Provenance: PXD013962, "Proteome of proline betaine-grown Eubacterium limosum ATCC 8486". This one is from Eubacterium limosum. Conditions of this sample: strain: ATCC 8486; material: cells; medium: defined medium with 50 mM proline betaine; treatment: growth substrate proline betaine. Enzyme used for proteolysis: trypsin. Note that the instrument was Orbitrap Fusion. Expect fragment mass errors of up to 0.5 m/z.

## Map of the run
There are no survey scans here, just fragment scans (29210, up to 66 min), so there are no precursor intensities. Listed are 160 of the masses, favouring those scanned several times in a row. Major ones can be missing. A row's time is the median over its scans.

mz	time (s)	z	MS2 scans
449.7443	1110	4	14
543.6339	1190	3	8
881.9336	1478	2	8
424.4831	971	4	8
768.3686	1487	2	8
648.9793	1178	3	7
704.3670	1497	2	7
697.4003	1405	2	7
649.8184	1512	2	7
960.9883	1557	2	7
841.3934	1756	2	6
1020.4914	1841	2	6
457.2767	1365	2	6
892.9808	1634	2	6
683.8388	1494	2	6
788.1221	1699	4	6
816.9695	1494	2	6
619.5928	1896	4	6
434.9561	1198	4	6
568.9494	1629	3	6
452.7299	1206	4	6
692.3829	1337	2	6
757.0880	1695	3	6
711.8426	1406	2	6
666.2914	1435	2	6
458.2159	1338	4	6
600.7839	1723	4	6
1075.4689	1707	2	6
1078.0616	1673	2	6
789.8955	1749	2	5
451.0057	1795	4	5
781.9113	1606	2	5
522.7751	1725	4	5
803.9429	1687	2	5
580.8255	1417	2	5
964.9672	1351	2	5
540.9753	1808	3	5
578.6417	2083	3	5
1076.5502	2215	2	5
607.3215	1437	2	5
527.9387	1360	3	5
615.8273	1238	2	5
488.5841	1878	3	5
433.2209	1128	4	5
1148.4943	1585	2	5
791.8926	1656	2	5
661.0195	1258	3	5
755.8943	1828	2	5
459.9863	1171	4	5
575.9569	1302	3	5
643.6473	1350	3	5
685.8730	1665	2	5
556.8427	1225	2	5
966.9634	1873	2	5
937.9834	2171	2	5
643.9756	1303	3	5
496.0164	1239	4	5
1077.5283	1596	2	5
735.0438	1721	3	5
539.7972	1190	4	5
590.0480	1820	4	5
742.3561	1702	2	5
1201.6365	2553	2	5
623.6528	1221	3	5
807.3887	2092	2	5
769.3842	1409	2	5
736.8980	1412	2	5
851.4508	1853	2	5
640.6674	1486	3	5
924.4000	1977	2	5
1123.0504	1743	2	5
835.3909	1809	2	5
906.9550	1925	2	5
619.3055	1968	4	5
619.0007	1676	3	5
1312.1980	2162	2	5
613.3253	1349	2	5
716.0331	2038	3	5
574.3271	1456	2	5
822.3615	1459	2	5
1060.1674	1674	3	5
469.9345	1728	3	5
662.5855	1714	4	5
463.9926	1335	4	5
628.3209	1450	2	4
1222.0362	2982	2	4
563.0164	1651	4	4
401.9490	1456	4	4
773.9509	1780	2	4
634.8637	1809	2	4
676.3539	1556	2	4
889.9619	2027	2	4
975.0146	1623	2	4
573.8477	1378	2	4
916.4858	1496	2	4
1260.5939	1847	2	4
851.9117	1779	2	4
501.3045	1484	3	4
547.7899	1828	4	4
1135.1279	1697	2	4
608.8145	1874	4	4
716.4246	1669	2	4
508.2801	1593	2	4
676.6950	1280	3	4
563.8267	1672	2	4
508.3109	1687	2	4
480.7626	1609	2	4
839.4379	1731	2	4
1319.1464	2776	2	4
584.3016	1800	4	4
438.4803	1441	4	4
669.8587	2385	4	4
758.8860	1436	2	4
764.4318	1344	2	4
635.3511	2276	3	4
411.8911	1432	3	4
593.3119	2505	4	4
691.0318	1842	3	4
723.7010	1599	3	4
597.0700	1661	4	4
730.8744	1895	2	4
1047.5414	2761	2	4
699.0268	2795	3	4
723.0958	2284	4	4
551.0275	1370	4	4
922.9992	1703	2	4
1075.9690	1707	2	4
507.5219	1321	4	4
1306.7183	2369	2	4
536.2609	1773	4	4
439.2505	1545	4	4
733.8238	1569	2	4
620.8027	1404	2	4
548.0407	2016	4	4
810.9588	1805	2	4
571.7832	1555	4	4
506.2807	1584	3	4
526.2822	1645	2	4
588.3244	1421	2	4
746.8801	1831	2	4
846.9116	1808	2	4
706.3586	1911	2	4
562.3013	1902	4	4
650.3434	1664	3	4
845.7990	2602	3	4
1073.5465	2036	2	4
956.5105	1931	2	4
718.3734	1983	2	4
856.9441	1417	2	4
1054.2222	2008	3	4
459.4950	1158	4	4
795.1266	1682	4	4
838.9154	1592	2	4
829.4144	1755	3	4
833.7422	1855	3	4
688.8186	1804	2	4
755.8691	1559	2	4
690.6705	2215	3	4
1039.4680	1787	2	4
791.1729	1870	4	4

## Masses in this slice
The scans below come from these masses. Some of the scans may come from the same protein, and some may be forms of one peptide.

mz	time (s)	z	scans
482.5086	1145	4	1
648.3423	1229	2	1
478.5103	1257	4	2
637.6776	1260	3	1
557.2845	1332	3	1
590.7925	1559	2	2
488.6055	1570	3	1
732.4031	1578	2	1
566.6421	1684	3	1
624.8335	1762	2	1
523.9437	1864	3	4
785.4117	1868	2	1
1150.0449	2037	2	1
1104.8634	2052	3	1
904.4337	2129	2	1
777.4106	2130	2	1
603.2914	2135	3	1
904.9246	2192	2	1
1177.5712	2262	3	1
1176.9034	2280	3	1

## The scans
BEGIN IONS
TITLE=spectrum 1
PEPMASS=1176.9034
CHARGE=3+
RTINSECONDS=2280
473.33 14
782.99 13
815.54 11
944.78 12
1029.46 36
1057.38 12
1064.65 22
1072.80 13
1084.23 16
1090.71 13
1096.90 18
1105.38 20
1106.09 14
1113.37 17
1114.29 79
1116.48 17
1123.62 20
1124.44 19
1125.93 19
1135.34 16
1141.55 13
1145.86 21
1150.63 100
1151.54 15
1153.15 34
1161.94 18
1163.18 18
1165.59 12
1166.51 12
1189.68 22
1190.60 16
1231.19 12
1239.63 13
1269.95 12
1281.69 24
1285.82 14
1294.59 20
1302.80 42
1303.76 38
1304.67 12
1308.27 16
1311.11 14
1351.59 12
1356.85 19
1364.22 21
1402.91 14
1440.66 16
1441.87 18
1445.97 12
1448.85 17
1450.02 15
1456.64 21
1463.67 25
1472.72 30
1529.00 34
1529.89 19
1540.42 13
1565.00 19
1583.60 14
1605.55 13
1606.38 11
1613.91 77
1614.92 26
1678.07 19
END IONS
Matched peaks:
| m/z | ion |
|---|---|
| 473.33 | y5 |
| 1189.68 | y11 |
| 1302.80 | y12 +I |
| 1472.72 | y14 +AV |
| 1029.46 | b19++ |
| 1064.65 | b20++ +A |
| 1114.29 | b21++ +V |
| 1529.00 | b28++ |
| 1613.91 | b30++ +AV |
| 1678.07 | b32++ +GA |
| 1190.60 | y11 isotope |
| 1303.76 | y12 isotope |
Match: DNPLSLGFVGMHGSQEC(+57.02)NLAVINC(+57.02)DTLIAVGAR
Certainty: 0.70
Runners-up: -
From: Acetolactate synthase (B2M23_20170, A0AAC9W527), if the peptide is right

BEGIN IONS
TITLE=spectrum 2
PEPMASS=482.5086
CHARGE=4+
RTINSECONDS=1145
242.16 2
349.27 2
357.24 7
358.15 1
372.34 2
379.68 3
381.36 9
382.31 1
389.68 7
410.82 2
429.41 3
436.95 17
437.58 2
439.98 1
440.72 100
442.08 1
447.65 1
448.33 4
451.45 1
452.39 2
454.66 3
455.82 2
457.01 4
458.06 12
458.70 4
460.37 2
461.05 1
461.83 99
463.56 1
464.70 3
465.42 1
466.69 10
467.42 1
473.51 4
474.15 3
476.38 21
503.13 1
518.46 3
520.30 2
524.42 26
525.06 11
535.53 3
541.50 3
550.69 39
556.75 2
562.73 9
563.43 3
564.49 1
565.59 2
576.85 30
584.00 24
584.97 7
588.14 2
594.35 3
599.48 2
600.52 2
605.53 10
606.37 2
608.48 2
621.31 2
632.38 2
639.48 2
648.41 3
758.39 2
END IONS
Matched peaks:
| m/z | ion |
|---|---|
| 584.00 | y10++ |
| 648.41 | y11++ +E |
| 524.42 | y13+++ +M(+15.99)K |
| 562.73 | y14+++ +D |
| 605.53 | y15+++ +K |
| 242.16 | b2 +IK |
| 357.24 | b3 +D |
| 381.36 | b6++ +M(+15.99)KE |
| 358.15 | b3 isotope |
Match: IKDM(+15.99)KEPVLVHC(+57.02)NISK
Certainty: 0.99
Runners-up: -
From: Acetolactate synthase (B2M23_20170, A0AAC9W527)

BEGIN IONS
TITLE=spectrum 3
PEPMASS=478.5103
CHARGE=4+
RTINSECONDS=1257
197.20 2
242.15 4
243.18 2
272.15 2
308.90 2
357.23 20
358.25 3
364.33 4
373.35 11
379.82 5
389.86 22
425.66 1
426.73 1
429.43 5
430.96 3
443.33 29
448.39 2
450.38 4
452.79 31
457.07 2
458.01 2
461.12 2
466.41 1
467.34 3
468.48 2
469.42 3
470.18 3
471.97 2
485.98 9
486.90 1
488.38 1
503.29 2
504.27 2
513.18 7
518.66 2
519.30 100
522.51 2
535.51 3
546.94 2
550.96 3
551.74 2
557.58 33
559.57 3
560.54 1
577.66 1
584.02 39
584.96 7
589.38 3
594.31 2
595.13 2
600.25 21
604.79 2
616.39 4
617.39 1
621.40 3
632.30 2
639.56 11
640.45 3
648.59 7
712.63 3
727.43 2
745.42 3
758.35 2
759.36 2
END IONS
Relative to scan 2, this peptide measures about 15.99 Da lighter. The peaks in common include scan 2's b2, b3, y10++ and y11++. Shifted by that mass, divided by the ion's charge: that scan's b6++ to 373.35, y14+++ to 557.58, y15+++ to 600.25.
Matched peaks:
| m/z | ion |
|---|---|
| 621.40 | y5 |
| 758.35 | y6 +H |
| 485.98 | y8++ +LV |
| 535.51 | y9++ +V |
| 584.02 | y10++ +P |
| 389.86 | y10+++ |
| 648.59 | y11++ +E |
| 712.63 | y12++ +K |
| 557.58 | y14+++ +DM |
| 600.25 | y15+++ +K |
| 242.15 | b2 +IK |
| 357.23 | b3 +D |
| 616.39 | b5 +MK |
| 745.42 | b6 +E |
| 373.35 | b6++ |
| 443.33 | y4-H2O |
| 639.56 | y11-H2O++ |
| 727.43 | b6-H2O |
| 358.25 | b3 isotope |
| 617.39 | b5 isotope |
Match: IKDMKEPVLVHC(+57.02)NISK
Certainty: 0.99
Runners-up: -
From: Acetolactate synthase (B2M23_20170, A0AAC9W527)

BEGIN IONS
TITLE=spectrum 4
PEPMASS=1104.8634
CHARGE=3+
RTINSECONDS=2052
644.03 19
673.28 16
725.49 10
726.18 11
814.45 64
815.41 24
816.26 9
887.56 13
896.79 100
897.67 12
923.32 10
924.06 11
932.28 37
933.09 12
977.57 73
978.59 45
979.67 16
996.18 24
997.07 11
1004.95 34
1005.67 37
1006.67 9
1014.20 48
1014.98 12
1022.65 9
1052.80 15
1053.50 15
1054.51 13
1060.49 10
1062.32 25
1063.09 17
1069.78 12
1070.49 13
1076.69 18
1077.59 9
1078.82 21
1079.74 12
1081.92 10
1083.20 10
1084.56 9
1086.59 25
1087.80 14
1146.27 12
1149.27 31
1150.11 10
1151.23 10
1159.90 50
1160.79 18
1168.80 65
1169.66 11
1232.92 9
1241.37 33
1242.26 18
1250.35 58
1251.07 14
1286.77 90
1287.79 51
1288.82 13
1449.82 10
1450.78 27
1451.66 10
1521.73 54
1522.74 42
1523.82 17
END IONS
Matched peaks:
| m/z | ion |
|---|---|
| 814.45 | y8 |
| 977.57 | y9 +Y |
| 1076.69 | y10 +V |
| 1286.77 | y12 +PI |
| 644.03 | y12++ |
| 1449.82 | y13 +Y |
| 725.49 | y13++ |
| 896.79 | y17++ |
| 932.28 | y18++ +A |
| 996.18 | y19++ +Q |
| 1146.27 | y21++ +WN |
| 1450.78 | b11 |
| 1521.73 | b12 +A |
| 1014.20 | b17++ |
| 1168.80 | b20++ +PIV |
| 1250.35 | b21++ +Y |
| 1004.95 | b17-H2O++ |
| 1241.37 | b21-H2O++ |
| 1053.50 | b18-H2O++ or y20++ |
| 815.41 | y8 isotope |
| 978.59 | y9 isotope |
| 1077.59 | y10 isotope |
| 1287.79 | y12 isotope |
| 1451.66 | b11 isotope |
| 1522.74 | b12 isotope |
Match: IYFSVHC(+57.02)DWNQAPSGTYPIVYPGSVEGIR
Certainty: 0.90
Runners-up: -
From: N-acetylmuramoyl-L-alanine amidase (B2M23_20745, A0AAC9QYG7)

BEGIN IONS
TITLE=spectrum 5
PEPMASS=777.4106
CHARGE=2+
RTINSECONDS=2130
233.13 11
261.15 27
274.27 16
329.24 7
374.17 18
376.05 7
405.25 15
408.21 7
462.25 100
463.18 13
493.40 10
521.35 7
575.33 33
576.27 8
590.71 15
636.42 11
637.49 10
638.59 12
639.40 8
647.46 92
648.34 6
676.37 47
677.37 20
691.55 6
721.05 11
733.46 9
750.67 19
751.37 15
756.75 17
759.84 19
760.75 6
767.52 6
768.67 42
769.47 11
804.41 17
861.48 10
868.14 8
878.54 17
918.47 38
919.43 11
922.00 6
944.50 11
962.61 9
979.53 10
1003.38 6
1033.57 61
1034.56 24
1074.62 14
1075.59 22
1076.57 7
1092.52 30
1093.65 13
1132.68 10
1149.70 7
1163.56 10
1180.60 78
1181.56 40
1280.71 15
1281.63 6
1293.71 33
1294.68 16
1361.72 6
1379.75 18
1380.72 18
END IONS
Matched peaks:
| m/z | ion |
|---|---|
| 274.27 | y2 +VR |
| 405.25 | y3 +M |
| 462.25 | y4 +G |
| 575.33 | y5 +L |
| 676.37 | y6 +T |
| 804.41 | y7 +Q |
| 918.47 | y8 +N |
| 1033.57 | y9 +D |
| 1180.60 | y10 +F |
| 590.71 | y10++ |
| 1293.71 | y11 +L |
| 647.46 | y11++ |
| 721.05 | y12++ +F |
| 261.15 | b2 +IF |
| 374.17 | b3 +L |
| 521.35 | b4 +F |
| 636.42 | b5 +D |
| 878.54 | b7 +NQ |
| 979.53 | b8 +T |
| 1092.52 | b9 +L |
| 1149.70 | b10 +G |
| 1280.71 | b11 +M |
| 1379.75 | b12 +V |
| 1163.56 | y10-NH3 |
| 733.46 | b6-NH3 |
| 861.48 | b7-NH3 |
| 1074.62 | b9-H2O |
| 1075.59 | b9-NH3 |
| 1361.72 | b12-H2O |
| 233.13 | a2 |
| 493.40 | a4 |
| 768.67 | prec-H2O++ |
| 463.18 | y4 isotope |
| 576.27 | y5 isotope |
| 677.37 | y6 isotope |
| 919.43 | y8 isotope |
| 1034.56 | y9 isotope |
| 1076.57 | b9-NH3 isotope |
| 1093.65 | b9 isotope |
| 1181.56 | y10 isotope |
| 1281.63 | b11 isotope |
| 1294.68 | y11 isotope |
| 1380.72 | b12 isotope |
Match: IFLFDNQTLGMVR
Certainty: 0.99
Runners-up: -
From: Acetolactate synthase (B2M23_20170, A0AAC9W527)

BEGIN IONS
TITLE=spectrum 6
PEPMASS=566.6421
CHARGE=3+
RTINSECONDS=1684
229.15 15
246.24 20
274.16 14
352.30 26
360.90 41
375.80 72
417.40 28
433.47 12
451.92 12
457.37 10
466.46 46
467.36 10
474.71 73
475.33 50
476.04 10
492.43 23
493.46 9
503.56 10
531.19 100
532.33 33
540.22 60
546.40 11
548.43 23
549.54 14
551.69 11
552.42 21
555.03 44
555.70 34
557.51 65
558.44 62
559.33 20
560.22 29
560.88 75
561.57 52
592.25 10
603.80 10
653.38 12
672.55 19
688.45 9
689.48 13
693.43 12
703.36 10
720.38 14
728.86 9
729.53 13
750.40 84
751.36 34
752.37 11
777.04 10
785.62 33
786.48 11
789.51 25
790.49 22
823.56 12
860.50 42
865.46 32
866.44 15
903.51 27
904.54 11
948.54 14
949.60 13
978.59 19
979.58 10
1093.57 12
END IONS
Matched peaks:
| m/z | ion |
|---|---|
| 552.42 | y4 |
| 653.38 | y5 +T |
| 750.40 | y6 +P |
| 375.80 | y6++ |
| 865.46 | y7 +D |
| 433.47 | y7++ |
| 978.59 | y8 +I |
| 1093.57 | y9 +D |
| 603.80 | y10++ +I |
| 672.55 | y11++ +H |
| 728.86 | y12++ +I |
| 785.62 | y13++ +I |
| 492.43 | b4 |
| 720.38 | b6 +ID |
| 360.90 | b6++ |
| 417.40 | b7++ +I |
| 948.54 | b8 +D |
| 474.71 | b8++ |
| 560.88 | prec-H2O+++ |
| 493.46 | b4 isotope |
| 751.36 | y6 isotope |
| 866.44 | y7 isotope |
| 979.58 | y8 isotope |
Match: KIIHIDIDPTEFEK
Certainty: 0.99
Runners-up: -
From: Acetolactate synthase (B2M23_20170, A0AAC9W527)

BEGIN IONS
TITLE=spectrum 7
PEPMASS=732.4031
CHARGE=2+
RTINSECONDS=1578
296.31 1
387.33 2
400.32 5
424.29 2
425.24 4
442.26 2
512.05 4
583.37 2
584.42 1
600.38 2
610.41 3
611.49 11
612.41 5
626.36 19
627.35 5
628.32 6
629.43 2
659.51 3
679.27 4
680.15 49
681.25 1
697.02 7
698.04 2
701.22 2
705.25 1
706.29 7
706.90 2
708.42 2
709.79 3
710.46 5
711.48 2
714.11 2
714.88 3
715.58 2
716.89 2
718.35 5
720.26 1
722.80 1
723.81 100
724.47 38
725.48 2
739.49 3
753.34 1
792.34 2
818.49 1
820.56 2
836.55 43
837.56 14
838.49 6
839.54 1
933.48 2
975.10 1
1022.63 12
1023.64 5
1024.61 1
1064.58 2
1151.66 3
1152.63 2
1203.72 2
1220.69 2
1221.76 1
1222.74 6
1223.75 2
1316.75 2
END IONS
Matched peaks:
| m/z | ion |
|---|---|
| 400.32 | y3 +RPK |
| 626.36 | y5 +PE |
| 739.49 | y6 +L |
| 836.55 | y7 +P |
| 1022.63 | y8 +W |
| 512.05 | y8++ |
| 1151.66 | y9 +E |
| 1222.74 | y10 +A |
| 442.26 | b4 |
| 628.32 | b5 +W |
| 838.49 | b7 +PL |
| 1064.58 | b9 +PE |
| 1220.69 | b10 +R |
| 424.29 | b4-H2O |
| 425.24 | b4-NH3 |
| 610.41 | b5-H2O |
| 820.56 | b7-H2O |
| 1203.72 | b10-NH3 |
| 600.38 | a5 |
| 723.81 | prec-H2O++ |
| 627.35 | y5 isotope |
| 629.43 | b5 isotope |
| 837.56 | y7 isotope |
| 839.54 | b7 isotope |
| 1023.64 | y8 isotope |
| 1152.63 | y9 isotope |
| 1221.76 | b10 isotope |
| 1223.75 | y10 isotope |
Match: QIAEWPLPERPK
Certainty: 0.99
Runners-up: -
From: Acetolactate synthase (B2M23_20170, A0AAC9W527)

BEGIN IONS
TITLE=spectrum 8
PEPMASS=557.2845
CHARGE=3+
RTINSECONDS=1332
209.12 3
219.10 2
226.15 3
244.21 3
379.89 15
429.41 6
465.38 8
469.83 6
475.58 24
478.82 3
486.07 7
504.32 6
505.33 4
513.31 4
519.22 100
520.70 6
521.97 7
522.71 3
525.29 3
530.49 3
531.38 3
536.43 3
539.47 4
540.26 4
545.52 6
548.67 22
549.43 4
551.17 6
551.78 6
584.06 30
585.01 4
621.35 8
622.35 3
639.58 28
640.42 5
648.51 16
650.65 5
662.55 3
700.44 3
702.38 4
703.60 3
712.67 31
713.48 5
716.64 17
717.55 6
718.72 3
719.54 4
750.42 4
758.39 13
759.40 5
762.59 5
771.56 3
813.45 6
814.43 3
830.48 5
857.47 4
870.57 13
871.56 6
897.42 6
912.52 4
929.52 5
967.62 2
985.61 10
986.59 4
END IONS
Against scan 3, this peptide measures about 241.18 Da lighter. The peaks in common include that scan's y5, y6, y10++, y11++ and y12++. Shifted by that mass: scan 3's b6 to 504.32 (b4 here).
Matched peaks:
| m/z | ion |
|---|---|
| 621.35 | y5 |
| 758.39 | y6 +H |
| 379.89 | y6++ |
| 857.47 | y7 +V |
| 429.41 | y7++ |
| 584.06 | y10++ +PVL |
| 648.51 | y11++ +E |
| 712.67 | y12++ +K |
| 475.58 | y12+++ |
| 519.22 | y13+++ +M |
| 504.32 | b4 |
| 700.44 | b6 +PV |
| 813.45 | b7 +L |
| 912.52 | b8 +V |
| 525.29 | b9++ +H |
| 639.58 | y11-H2O++ |
| 219.10 | a2 |
| 622.35 | y5 isotope |
| 759.40 | y6 isotope |
| 814.43 | b7 isotope |
Match: DMKEPVLVHC(+57.02)NISK
Certainty: 0.99
Runners-up: -
From: Acetolactate synthase (B2M23_20170, A0AAC9W527)

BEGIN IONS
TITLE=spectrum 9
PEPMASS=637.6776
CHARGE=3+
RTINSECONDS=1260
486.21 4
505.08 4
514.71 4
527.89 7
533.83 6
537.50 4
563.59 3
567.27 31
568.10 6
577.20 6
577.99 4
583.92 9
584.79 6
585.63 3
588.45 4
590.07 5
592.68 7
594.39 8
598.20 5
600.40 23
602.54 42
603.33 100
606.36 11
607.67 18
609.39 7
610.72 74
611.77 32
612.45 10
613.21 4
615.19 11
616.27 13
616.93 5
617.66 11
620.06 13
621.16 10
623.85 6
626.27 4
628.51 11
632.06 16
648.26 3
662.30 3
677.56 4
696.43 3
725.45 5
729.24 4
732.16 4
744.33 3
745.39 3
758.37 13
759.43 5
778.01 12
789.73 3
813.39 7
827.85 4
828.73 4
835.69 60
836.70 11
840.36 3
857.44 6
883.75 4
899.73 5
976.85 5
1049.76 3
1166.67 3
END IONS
The same neutral mass as scan 3, at another charge and at about the same time. Recurring here: that scan's b5, y6, y10++ and y11++.
Matched peaks:
| m/z | ion |
|---|---|
| 758.37 | y6 |
| 857.44 | y7 +V |
| 1166.67 | y10 +PVL |
| 583.92 | y10++ |
| 648.26 | y11++ +E |
| 778.01 | y13++ +MK |
| 835.69 | y14++ +D |
| 616.27 | b5 |
| 527.89 | b9++ |
| 632.06 | prec-H2O+++ |
| 759.43 | y6 isotope |
Match: IKDMKEPVLVHC(+57.02)NISK
Certainty: 0.99
Runners-up: -
From: Acetolactate synthase (B2M23_20170, A0AAC9W527)

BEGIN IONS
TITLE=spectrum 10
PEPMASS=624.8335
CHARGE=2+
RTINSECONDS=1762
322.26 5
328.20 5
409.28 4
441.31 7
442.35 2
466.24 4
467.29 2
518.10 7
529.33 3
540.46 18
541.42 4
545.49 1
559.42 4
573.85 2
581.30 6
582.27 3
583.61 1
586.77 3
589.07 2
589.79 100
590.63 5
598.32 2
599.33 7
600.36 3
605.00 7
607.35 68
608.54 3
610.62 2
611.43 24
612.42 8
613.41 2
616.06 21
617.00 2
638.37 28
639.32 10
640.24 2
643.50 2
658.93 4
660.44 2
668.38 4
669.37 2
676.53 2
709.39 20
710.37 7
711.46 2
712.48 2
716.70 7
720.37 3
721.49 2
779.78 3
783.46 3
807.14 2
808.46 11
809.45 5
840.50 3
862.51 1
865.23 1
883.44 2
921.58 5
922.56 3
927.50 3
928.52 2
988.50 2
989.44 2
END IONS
Matched peaks:
| m/z | ion |
|---|---|
| 322.26 | y2 +FR |
| 409.28 | y3 +S |
| 466.24 | y4 +G |
| 581.30 | y5 +D |
| 638.37 | y6 +G |
| 709.39 | y7 +A |
| 808.46 | y8 +V |
| 921.58 | y9 +L |
| 328.20 | b3 +DVI |
| 441.31 | b4 +L |
| 540.46 | b5 +V |
| 611.43 | b6 +A |
| 668.38 | b7 +G |
| 783.46 | b8 +D |
| 840.50 | b9 +G |
| 927.50 | b10 +S |
| 616.06 | prec-H2O++ |
| 442.35 | b4 isotope |
| 541.42 | b5 isotope |
| 582.27 | y5 isotope |
| 612.42 | b6 isotope |
| 639.32 | y6 isotope |
| 669.37 | b7 isotope |
| 710.37 | y7 isotope |
| 809.45 | y8 isotope |
| 922.56 | y9 isotope |
| 928.52 | b10 isotope |
Match: DVILVAGDGSFR
Certainty: 0.99
Runners-up: -
From: Acetolactate synthase (B2M23_20170, A0AAC9W527)

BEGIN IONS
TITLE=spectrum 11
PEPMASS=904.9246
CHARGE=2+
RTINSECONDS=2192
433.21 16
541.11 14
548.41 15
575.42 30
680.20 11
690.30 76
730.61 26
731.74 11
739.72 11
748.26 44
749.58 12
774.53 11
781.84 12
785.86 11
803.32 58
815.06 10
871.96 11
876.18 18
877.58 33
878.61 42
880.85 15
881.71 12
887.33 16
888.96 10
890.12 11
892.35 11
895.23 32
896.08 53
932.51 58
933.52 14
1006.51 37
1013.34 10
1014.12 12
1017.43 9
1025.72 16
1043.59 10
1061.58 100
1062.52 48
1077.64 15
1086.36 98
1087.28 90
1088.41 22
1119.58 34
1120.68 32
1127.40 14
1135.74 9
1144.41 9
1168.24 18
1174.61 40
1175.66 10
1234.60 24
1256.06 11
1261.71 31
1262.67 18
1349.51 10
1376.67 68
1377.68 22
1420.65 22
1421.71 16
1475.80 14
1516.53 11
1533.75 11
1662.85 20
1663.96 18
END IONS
Matched peaks:
| m/z | ion |
|---|---|
| 575.42 | y5 |
| 690.30 | y6 +D |
| 932.51 | y8 +EL |
| 1061.58 | y9 +E |
| 1174.61 | y10 +L |
| 1261.71 | y11 +S |
| 1376.67 | y12 +N(+0.98) |
| 1475.80 | y13 +V |
| 433.21 | b4 |
| 548.41 | b5 +N(+0.98) |
| 748.26 | b7 +SL |
| 877.58 | b8 +E |
| 1006.51 | b9 +E |
| 1119.58 | b10 +L |
| 1234.60 | b11 +D |
| 1349.51 | b12 +D |
| 1420.65 | b13 +A |
| 1533.75 | b14 +L |
| 1662.85 | b15 +E |
| 1043.59 | y9-H2O |
| 803.32 | y7 or y14++ |
| 896.08 | prec-H2O++ |
| 933.52 | y8 isotope |
| 1062.52 | y9 isotope |
| 1175.66 | y10 isotope |
| 1262.67 | y11 isotope |
| 1377.68 | y12 isotope |
| 1421.71 | b13 isotope |
| 1663.96 | b15 isotope |
Match: GFEVN(+0.98)SLEELDDALEK
Certainty: 0.98
Runners-up: -
From: Acetolactate synthase (B2M23_20170, A0AAC9W527)

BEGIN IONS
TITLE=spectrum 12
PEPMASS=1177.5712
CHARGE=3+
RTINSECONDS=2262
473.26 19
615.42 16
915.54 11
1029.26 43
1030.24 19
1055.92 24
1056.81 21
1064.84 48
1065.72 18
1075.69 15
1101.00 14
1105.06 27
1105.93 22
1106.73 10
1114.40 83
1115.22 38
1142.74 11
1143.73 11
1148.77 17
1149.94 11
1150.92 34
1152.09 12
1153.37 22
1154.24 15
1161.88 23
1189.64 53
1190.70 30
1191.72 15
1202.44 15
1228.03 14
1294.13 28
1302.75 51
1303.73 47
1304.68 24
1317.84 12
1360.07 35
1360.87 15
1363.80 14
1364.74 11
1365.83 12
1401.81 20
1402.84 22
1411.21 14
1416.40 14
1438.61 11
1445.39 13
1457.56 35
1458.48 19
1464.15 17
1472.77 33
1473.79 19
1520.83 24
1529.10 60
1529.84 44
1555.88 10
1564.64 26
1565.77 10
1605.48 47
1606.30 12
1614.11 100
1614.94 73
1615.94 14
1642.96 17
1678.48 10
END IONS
Matched peaks:
| m/z | ion |
|---|---|
| 473.26 | y5 |
| 1075.69 | y10 |
| 1189.64 | y11 +N |
| 1302.75 | y12 +I |
| 1401.81 | y13 +V |
| 1472.77 | y14 +A |
| 1294.13 | y24++ |
| 1101.00 | y31+++ |
| 1029.26 | b19++ |
| 1064.84 | b20++ +A |
| 1114.40 | b21++ +V |
| 1228.03 | b23++ +IN |
| 1365.83 | b25++ +C(+57.02)D |
| 1416.40 | b26++ +T |
| 1529.10 | b28++ +LI |
| 1564.64 | b29++ +A |
| 1614.11 | b30++ +V |
| 1642.96 | b31++ +G |
| 1678.48 | b32++ +A |
| 1555.88 | b29-H2O++ |
| 1605.48 | b30-H2O++ |
| 915.54 | y9 or b17++ |
| 1190.70 | y11 isotope |
| 1303.73 | y12 isotope |
| 1473.79 | y14 isotope |
Match: DNPLSLGFVGMHGSQEC(+57.02)N(+0.98)LAVINC(+57.02)DTLIAVGAR via the M+1 peak
Certainty: 0.45
Runners-up: DNPLSLGFVGMHGSQ(+0.98)EC(+57.02)NLAVINC(+57.02)DTLIAVGAR via the M+1 peak 0.20; DN(+0.98)PLSLGFVGMHGSQEC(+57.02)NLAVINC(+57.02)DTLIAVGAR via the M+1 peak 0.10; DNPLSLGFVGMHGSQEC(+57.02)NLAVIN(+0.98)C(+57.02)DTLIAVGAR via the M+1 peak 0.10
From: Acetolactate synthase (B2M23_20170, A0AAC9W527)

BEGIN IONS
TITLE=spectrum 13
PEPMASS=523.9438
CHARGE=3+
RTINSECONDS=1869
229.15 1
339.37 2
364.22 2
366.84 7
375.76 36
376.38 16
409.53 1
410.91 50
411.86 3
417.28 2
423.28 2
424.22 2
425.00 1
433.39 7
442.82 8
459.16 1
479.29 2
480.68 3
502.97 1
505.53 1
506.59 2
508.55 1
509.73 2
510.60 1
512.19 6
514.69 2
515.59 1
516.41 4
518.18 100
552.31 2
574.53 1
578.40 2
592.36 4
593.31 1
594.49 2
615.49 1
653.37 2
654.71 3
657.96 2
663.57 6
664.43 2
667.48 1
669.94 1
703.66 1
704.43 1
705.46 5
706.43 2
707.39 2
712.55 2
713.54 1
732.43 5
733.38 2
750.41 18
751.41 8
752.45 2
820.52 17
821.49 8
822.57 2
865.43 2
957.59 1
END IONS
Relative to scan 6, this peptide measures about 128.09 Da lighter. The peaks in common include that scan's y4, y6, y6++ and y7++. Shifted by that mass, divided by the ion's charge: that scan's b6 to 592.36 (b5 here), b8 to 820.52 (b7 here), b8++ to 410.91 (b7++ here).
Matched peaks:
| m/z | ion |
|---|---|
| 552.31 | y4 |
| 750.41 | y6 +PT |
| 375.76 | y6++ |
| 433.39 | y7++ +D |
| 592.36 | b5 |
| 705.46 | b6 +I |
| 820.52 | b7 +D |
| 410.91 | b7++ |
| 509.73 | b9++ +PT |
| 712.55 | b12++ +EFE |
| 732.43 | y6-H2O |
| 366.84 | y6-H2O++ |
| 424.22 | y7-H2O++ |
| 442.82 | y11-H2O+++ |
| 518.18 | prec-H2O+++ |
| 593.31 | b5 isotope |
| 706.43 | b6 isotope |
| 751.41 | y6 isotope |
| 821.49 | b7 isotope |
Match: IIHIDIDPTEFEK
Certainty: 0.99
Runners-up: -
From: Acetolactate synthase (B2M23_20170, A0AAC9W527)

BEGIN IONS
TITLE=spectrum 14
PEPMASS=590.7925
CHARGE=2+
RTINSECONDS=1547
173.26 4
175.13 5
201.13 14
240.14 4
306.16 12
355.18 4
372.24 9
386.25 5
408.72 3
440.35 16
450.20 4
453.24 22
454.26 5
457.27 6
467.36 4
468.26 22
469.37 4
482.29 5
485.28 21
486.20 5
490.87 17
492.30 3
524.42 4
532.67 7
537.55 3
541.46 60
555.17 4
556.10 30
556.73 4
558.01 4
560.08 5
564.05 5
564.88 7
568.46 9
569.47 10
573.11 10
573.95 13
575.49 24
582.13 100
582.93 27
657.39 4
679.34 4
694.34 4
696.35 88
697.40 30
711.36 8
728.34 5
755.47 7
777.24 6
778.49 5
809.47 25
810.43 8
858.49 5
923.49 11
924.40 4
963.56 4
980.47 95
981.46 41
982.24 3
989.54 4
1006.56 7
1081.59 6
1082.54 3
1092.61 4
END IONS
Matched peaks:
| m/z | ion |
|---|---|
| 175.13 | y1 +R |
| 306.16 | y2 +M |
| 453.24 | y3 +F |
| 696.35 | y5 +NE |
| 809.47 | y6 +I |
| 923.49 | y7 +N |
| 980.47 | y8 +G |
| 490.87 | y8++ |
| 1081.59 | y9 +T |
| 541.46 | y9++ |
| 201.13 | b2 +VT |
| 372.24 | b4 +GN |
| 485.28 | b5 +I |
| 728.34 | b7 +NE |
| 1006.56 | b9 +FM |
| 679.34 | y5-NH3 |
| 240.14 | b3-H2O |
| 355.18 | b4-NH3 |
| 467.36 | b5-H2O |
| 468.26 | b5-NH3 |
| 711.36 | b7-NH3 |
| 858.49 | b8-NH3 |
| 989.54 | b9-NH3 |
| 173.26 | a2 |
| 457.27 | a5 |
| 582.13 | prec-H2O++ |
| 454.26 | y3 isotope |
| 469.37 | b5-NH3 isotope |
| 486.20 | b5 isotope |
| 697.40 | y5 isotope |
| 810.43 | y6 isotope |
| 924.40 | y7 isotope |
| 981.46 | y8 isotope |
| 1082.54 | y9 isotope |
Match: VTGNINEFMR
Certainty: 0.99
Runners-up: -
From: Acetolactate synthase (B2M23_20170, A0AAC9W527)

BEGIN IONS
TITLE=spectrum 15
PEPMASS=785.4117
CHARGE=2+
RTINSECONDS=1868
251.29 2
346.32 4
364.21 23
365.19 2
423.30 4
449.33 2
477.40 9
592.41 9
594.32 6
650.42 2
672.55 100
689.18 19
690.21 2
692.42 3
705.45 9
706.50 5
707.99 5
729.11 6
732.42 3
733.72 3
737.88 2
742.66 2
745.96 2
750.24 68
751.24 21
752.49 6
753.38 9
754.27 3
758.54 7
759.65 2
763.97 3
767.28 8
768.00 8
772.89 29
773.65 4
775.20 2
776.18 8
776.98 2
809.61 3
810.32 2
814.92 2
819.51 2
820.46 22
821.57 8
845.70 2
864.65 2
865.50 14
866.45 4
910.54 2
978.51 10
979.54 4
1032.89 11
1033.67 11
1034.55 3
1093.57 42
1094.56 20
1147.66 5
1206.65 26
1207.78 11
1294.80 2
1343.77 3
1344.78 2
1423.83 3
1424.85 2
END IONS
The same neutral mass as scan 13, in a different charge state and at about the same time. The peaks in common include that scan's b5, b6, b7 and y6.
Matched peaks:
| m/z | ion |
|---|---|
| 423.30 | y3 +FEK |
| 750.24 | y6 +PTE |
| 865.50 | y7 +D |
| 978.51 | y8 +I |
| 1093.57 | y9 +D |
| 1206.65 | y10 +I |
| 1343.77 | y11 +H |
| 672.55 | y11++ |
| 729.11 | y12++ +I |
| 364.21 | b3 +IIH |
| 477.40 | b4 +I |
| 592.41 | b5 +D |
| 705.45 | b6 +I |
| 820.46 | b7 +D |
| 1147.66 | b10 +PTE |
| 1294.80 | b11 +F |
| 1423.83 | b12 +E |
| 732.42 | y6-H2O |
| 346.32 | b3-H2O |
| 449.33 | a4 |
| 365.19 | b3 isotope |
| 706.50 | b6 isotope |
| 751.24 | y6 isotope |
| 821.57 | b7 isotope |
| 866.45 | y7 isotope |
| 979.54 | y8 isotope |
| 1094.56 | y9 isotope |
| 1207.78 | y10 isotope |
| 1344.78 | y11 isotope |
| 1424.85 | b12 isotope |
Match: IIHIDIDPTEFEK
Certainty: 0.99
Runners-up: -
From: Acetolactate synthase (B2M23_20170, A0AAC9W527)

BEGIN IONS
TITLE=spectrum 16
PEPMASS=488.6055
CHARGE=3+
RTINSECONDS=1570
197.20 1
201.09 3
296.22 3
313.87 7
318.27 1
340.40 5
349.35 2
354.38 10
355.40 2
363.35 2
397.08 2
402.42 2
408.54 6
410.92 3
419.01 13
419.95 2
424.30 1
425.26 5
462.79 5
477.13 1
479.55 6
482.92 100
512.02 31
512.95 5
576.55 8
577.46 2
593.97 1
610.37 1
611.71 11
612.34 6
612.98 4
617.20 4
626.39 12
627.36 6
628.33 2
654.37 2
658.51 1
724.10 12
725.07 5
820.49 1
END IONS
Matched peaks:
| m/z | ion |
|---|---|
| 626.39 | y5 |
| 313.87 | y5++ |
| 419.01 | y7++ +PL |
| 512.02 | y8++ +W |
| 576.55 | y9++ +E |
| 611.71 | y10++ +A |
| 363.35 | b6++ |
| 296.22 | b3-NH3 |
| 425.26 | b4-NH3 |
| 354.38 | b6-H2O++ |
| 482.92 | prec-H2O+++ |
| 627.36 | y5 isotope |
Match: QIAEWPLPERPK
Certainty: 0.99
Runners-up: -
From: Acetolactate synthase (B2M23_20170, A0AAC9W527)

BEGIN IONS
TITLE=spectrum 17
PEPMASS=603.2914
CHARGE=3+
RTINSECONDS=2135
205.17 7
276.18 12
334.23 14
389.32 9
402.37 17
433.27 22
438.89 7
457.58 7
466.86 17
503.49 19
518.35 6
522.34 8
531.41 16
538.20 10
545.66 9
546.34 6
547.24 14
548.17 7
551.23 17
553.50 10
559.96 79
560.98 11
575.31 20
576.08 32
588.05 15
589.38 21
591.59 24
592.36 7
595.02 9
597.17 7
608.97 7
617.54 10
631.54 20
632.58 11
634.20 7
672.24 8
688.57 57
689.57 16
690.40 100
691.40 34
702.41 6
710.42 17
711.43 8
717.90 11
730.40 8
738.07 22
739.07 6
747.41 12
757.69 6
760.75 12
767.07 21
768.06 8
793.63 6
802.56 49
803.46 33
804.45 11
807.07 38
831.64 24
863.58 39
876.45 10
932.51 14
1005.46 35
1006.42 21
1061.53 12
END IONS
Relative to scan 11, the neutral mass is about 0.98 Da lighter. The peaks in common include that scan's b4, y5, y6, y8 and y9.
Matched peaks:
| m/z | ion |
|---|---|
| 276.18 | y2 +EK |
| 389.32 | y3 +L |
| 575.31 | y5 +DA |
| 690.40 | y6 +D |
| 803.46 | y7 +L |
| 402.37 | y7++ |
| 932.51 | y8 +E |
| 466.86 | y8++ |
| 1061.53 | y9 +E |
| 531.41 | y9++ |
| 588.05 | y10++ +L |
| 631.54 | y11++ +S |
| 688.57 | y12++ +N |
| 738.07 | y13++ +V |
| 802.56 | y14++ +E |
| 205.17 | b2 +GF |
| 334.23 | b3 +E |
| 433.27 | b4 +V |
| 547.24 | b5 +N |
| 634.20 | b6 +S |
| 747.41 | b7 +L |
| 876.45 | b8 +E |
| 438.89 | b8++ |
| 1005.46 | b9 +E |
| 503.49 | b9++ |
| 559.96 | b10++ +L |
| 617.54 | b11++ +D |
| 710.42 | b13++ +DA |
| 767.07 | b14++ +L |
| 831.64 | b15++ +E |
| 793.63 | y14-H2O++ |
| 730.40 | b7-NH3 |
| 691.40 | y6 isotope |
| 804.45 | y7 isotope |
| 1006.42 | b9 isotope |
Match: GFEVNSLEELDDALEK
Certainty: 0.99
Runners-up: -
From: Acetolactate synthase (B2M23_20170, A0AAC9W527)

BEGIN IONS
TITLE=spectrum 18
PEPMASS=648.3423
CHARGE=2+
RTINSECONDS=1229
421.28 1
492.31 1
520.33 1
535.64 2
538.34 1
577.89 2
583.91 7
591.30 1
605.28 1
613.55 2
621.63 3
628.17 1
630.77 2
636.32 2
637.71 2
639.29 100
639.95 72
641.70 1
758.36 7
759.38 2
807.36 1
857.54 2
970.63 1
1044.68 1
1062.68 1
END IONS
Relative to scan 8, this peptide measures about 374.16 Da lighter. Recurring here: scan 8's y5, y6, y7 and y10++.
Matched peaks:
| m/z | ion |
|---|---|
| 621.63 | y5 |
| 758.36 | y6 +H |
| 857.54 | y7 +V |
| 583.91 | y10++ +PVL |
| 639.29 | prec-H2O++ |
| 759.38 | y6 isotope |
Match: EPVLVHC(+57.02)NISK
Certainty: 0.99
Runners-up: -
From: Acetolactate synthase (B2M23_20170, A0AAC9W527)

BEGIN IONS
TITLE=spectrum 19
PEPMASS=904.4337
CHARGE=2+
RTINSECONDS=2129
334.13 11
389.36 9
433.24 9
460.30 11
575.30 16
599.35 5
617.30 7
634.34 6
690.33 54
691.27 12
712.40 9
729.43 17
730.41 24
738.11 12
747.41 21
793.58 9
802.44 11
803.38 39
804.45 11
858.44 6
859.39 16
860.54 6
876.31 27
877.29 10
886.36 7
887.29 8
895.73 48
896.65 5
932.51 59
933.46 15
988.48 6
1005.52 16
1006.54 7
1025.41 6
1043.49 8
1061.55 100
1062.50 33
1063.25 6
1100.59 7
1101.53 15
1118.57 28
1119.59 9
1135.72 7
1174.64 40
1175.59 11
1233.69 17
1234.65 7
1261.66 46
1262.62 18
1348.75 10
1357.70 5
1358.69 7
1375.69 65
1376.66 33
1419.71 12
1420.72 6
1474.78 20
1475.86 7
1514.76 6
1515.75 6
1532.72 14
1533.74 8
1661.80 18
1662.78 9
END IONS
The same neutral mass as scan 17, at another charge and at about the same time. The peaks in common include that scan's y3, y5, y6, y7, y8, y9, y13++ and y14++.
Matched peaks:
| m/z | ion |
|---|---|
| 389.36 | y3 +LEK |
| 460.30 | y4 +A |
| 575.30 | y5 +D |
| 690.33 | y6 +D |
| 803.38 | y7 +L |
| 932.51 | y8 +E |
| 1061.55 | y9 +E |
| 1174.64 | y10 +L |
| 1261.66 | y11 +S |
| 1375.69 | y12 +N |
| 1474.78 | y13 +V |
| 738.11 | y13++ |
| 802.44 | y14++ +E |
| 334.13 | b3 +GFE |
| 433.24 | b4 +V |
| 634.34 | b6 +NS |
| 747.41 | b7 +L |
| 1005.52 | b9 +EE |
| 1118.57 | b10 +L |
| 1233.69 | b11 +D |
| 1348.75 | b12 +D |
| 1419.71 | b13 +A |
| 1532.72 | b14 +L |
| 1661.80 | b15 +E |
| 1043.49 | y9-H2O |
| 1357.70 | y12-H2O |
| 1358.69 | y12-NH3 |
| 793.58 | y14-H2O++ |
| 617.30 | b6-NH3 |
| 729.43 | b7-H2O |
| 730.41 | b7-NH3 |
| 858.44 | b8-H2O |
| 859.39 | b8-NH3 |
| 988.48 | b9-NH3 |
| 1100.59 | b10-H2O |
| 1101.53 | b10-NH3 |
| 1514.76 | b14-H2O |
| 876.31 | b8 or y15++ |
| 895.73 | prec-H2O++ |
| 691.27 | y6 isotope |
| 804.45 | y7 isotope |
| 860.54 | b8-NH3 isotope |
| 933.46 | y8 isotope |
| 1006.54 | b9 isotope |
| 1062.50 | y9 isotope |
| 1119.59 | b10 isotope |
| 1175.59 | y10 isotope |
| 1234.65 | b11 isotope |
| 1262.62 | y11 isotope |
| 1376.66 | y12 isotope |
| 1420.72 | b13 isotope |
| 1475.86 | y13 isotope |
| 1533.74 | b14 isotope |
| 1662.78 | b15 isotope |
Match: GFEVNSLEELDDALEK
Certainty: 0.99
Runners-up: -
From: Acetolactate synthase (B2M23_20170, A0AAC9W527)

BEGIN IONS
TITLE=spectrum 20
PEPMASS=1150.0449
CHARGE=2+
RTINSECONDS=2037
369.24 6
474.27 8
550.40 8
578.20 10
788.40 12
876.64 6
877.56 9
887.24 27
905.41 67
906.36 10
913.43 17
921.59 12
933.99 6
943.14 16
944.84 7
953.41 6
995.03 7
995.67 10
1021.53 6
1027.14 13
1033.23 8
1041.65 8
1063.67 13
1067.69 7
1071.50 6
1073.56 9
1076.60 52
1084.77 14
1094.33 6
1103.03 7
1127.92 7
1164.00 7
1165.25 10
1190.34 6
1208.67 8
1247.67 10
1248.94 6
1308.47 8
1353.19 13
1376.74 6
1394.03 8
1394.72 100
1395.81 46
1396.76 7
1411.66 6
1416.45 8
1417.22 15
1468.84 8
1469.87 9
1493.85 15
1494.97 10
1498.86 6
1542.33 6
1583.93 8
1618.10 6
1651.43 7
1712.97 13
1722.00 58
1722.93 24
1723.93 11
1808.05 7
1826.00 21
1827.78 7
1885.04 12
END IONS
Matched peaks:
| m/z | ion |
|---|---|
| 474.27 | y3 +YYE |
| 1041.65 | y8 |
| 1394.72 | y12 |
| 1493.85 | y13 +V |
| 1722.00 | y15 +PM |
| 1885.04 | y16 +Y |
| 943.14 | y16++ |
| 578.20 | b5 |
| 905.41 | b8 +PMV |
| 1073.56 | b10 +PA |
| 1468.84 | b14 |
| 1583.93 | b15 +D |
| 1712.97 | b16 +E |
| 1826.00 | b17 +I |
| 995.03 | b18++ +Y |
| 1208.67 | y10-H2O |
| 1376.74 | y12-H2O |
| 933.99 | y16-H2O++ |
| 788.40 | b7-H2O |
| 1808.05 | b17-H2O |
| 550.40 | a5 |
| 877.56 | a8 |
| 1076.60 | b19++ or y19-H2O++ |
| 906.36 | b8 isotope |
| 1395.81 | y12 isotope |
| 1469.87 | b14 isotope |
| 1494.97 | y13 isotope |
| 1722.93 | y15 isotope |
Match: EEGVYPMVPAGKPIDEIYYE
Certainty: 0.99
Runners-up: -
From: Acetolactate synthase (B2M23_20170, A0AAC9W527)

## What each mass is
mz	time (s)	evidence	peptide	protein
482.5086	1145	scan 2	IKDM(+15.99)KEPVLVHC(+57.02)NISK	Acetolactate synthase (A0AAC9W527)
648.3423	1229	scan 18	EPVLVHC(+57.02)NISK	Acetolactate synthase (A0AAC9W527)
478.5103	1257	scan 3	IKDMKEPVLVHC(+57.02)NISK	Acetolactate synthase (A0AAC9W527)
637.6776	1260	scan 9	IKDMKEPVLVHC(+57.02)NISK	Acetolactate synthase (A0AAC9W527)
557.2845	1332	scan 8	DMKEPVLVHC(+57.02)NISK	Acetolactate synthase (A0AAC9W527)
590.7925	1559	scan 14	VTGNINEFMR	Acetolactate synthase (A0AAC9W527)
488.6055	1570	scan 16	QIAEWPLPERPK	Acetolactate synthase (A0AAC9W527)
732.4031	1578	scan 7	QIAEWPLPERPK	Acetolactate synthase (A0AAC9W527)
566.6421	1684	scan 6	KIIHIDIDPTEFEK	Acetolactate synthase (A0AAC9W527)
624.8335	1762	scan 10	DVILVAGDGSFR	Acetolactate synthase (A0AAC9W527)
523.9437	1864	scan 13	IIHIDIDPTEFEK	Acetolactate synthase (A0AAC9W527)
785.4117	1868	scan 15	IIHIDIDPTEFEK	Acetolactate synthase (A0AAC9W527)
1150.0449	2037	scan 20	EEGVYPMVPAGKPIDEIYYE	Acetolactate synthase (A0AAC9W527)
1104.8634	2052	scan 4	IYFSVHC(+57.02)DWNQAPSGTYPIVYPGSVEGIR	N-acetylmuramoyl-L-alanine amidase (A0AAC9QYG7)
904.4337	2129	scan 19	GFEVNSLEELDDALEK	Acetolactate synthase (A0AAC9W527)
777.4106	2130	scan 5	IFLFDNQTLGMVR	Acetolactate synthase (A0AAC9W527)
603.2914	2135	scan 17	GFEVNSLEELDDALEK	Acetolactate synthase (A0AAC9W527)
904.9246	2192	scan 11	GFEVN(+0.98)SLEELDDALEK	Acetolactate synthase (A0AAC9W527)
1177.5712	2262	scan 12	DNPLSLGFVGMHGSQEC(+57.02)N(+0.98)LAVINC(+57.02)DTLIAVGAR via the M+1 peak (uncertain)	Acetolactate synthase (A0AAC9W527)
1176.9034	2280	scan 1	DNPLSLGFVGMHGSQEC(+57.02)NLAVINC(+57.02)DTLIAVGAR (uncertain)	Acetolactate synthase (A0AAC9W527), if the peptide is right

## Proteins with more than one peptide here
- Scans 2, 3, 5, 6, 7, 8, 9, 10, 11, 12, 13, 14, 15, 16, 17, 18, 19 and 20: 12 peptides of Acetolactate synthase (B2M23_20170, A0AAC9W527). These scans cover residues 251-283, 288-297, 300-313, 347-358, 429-440, 458-470 and 504-555 of its 555 residues. Scan 1 may belong here too.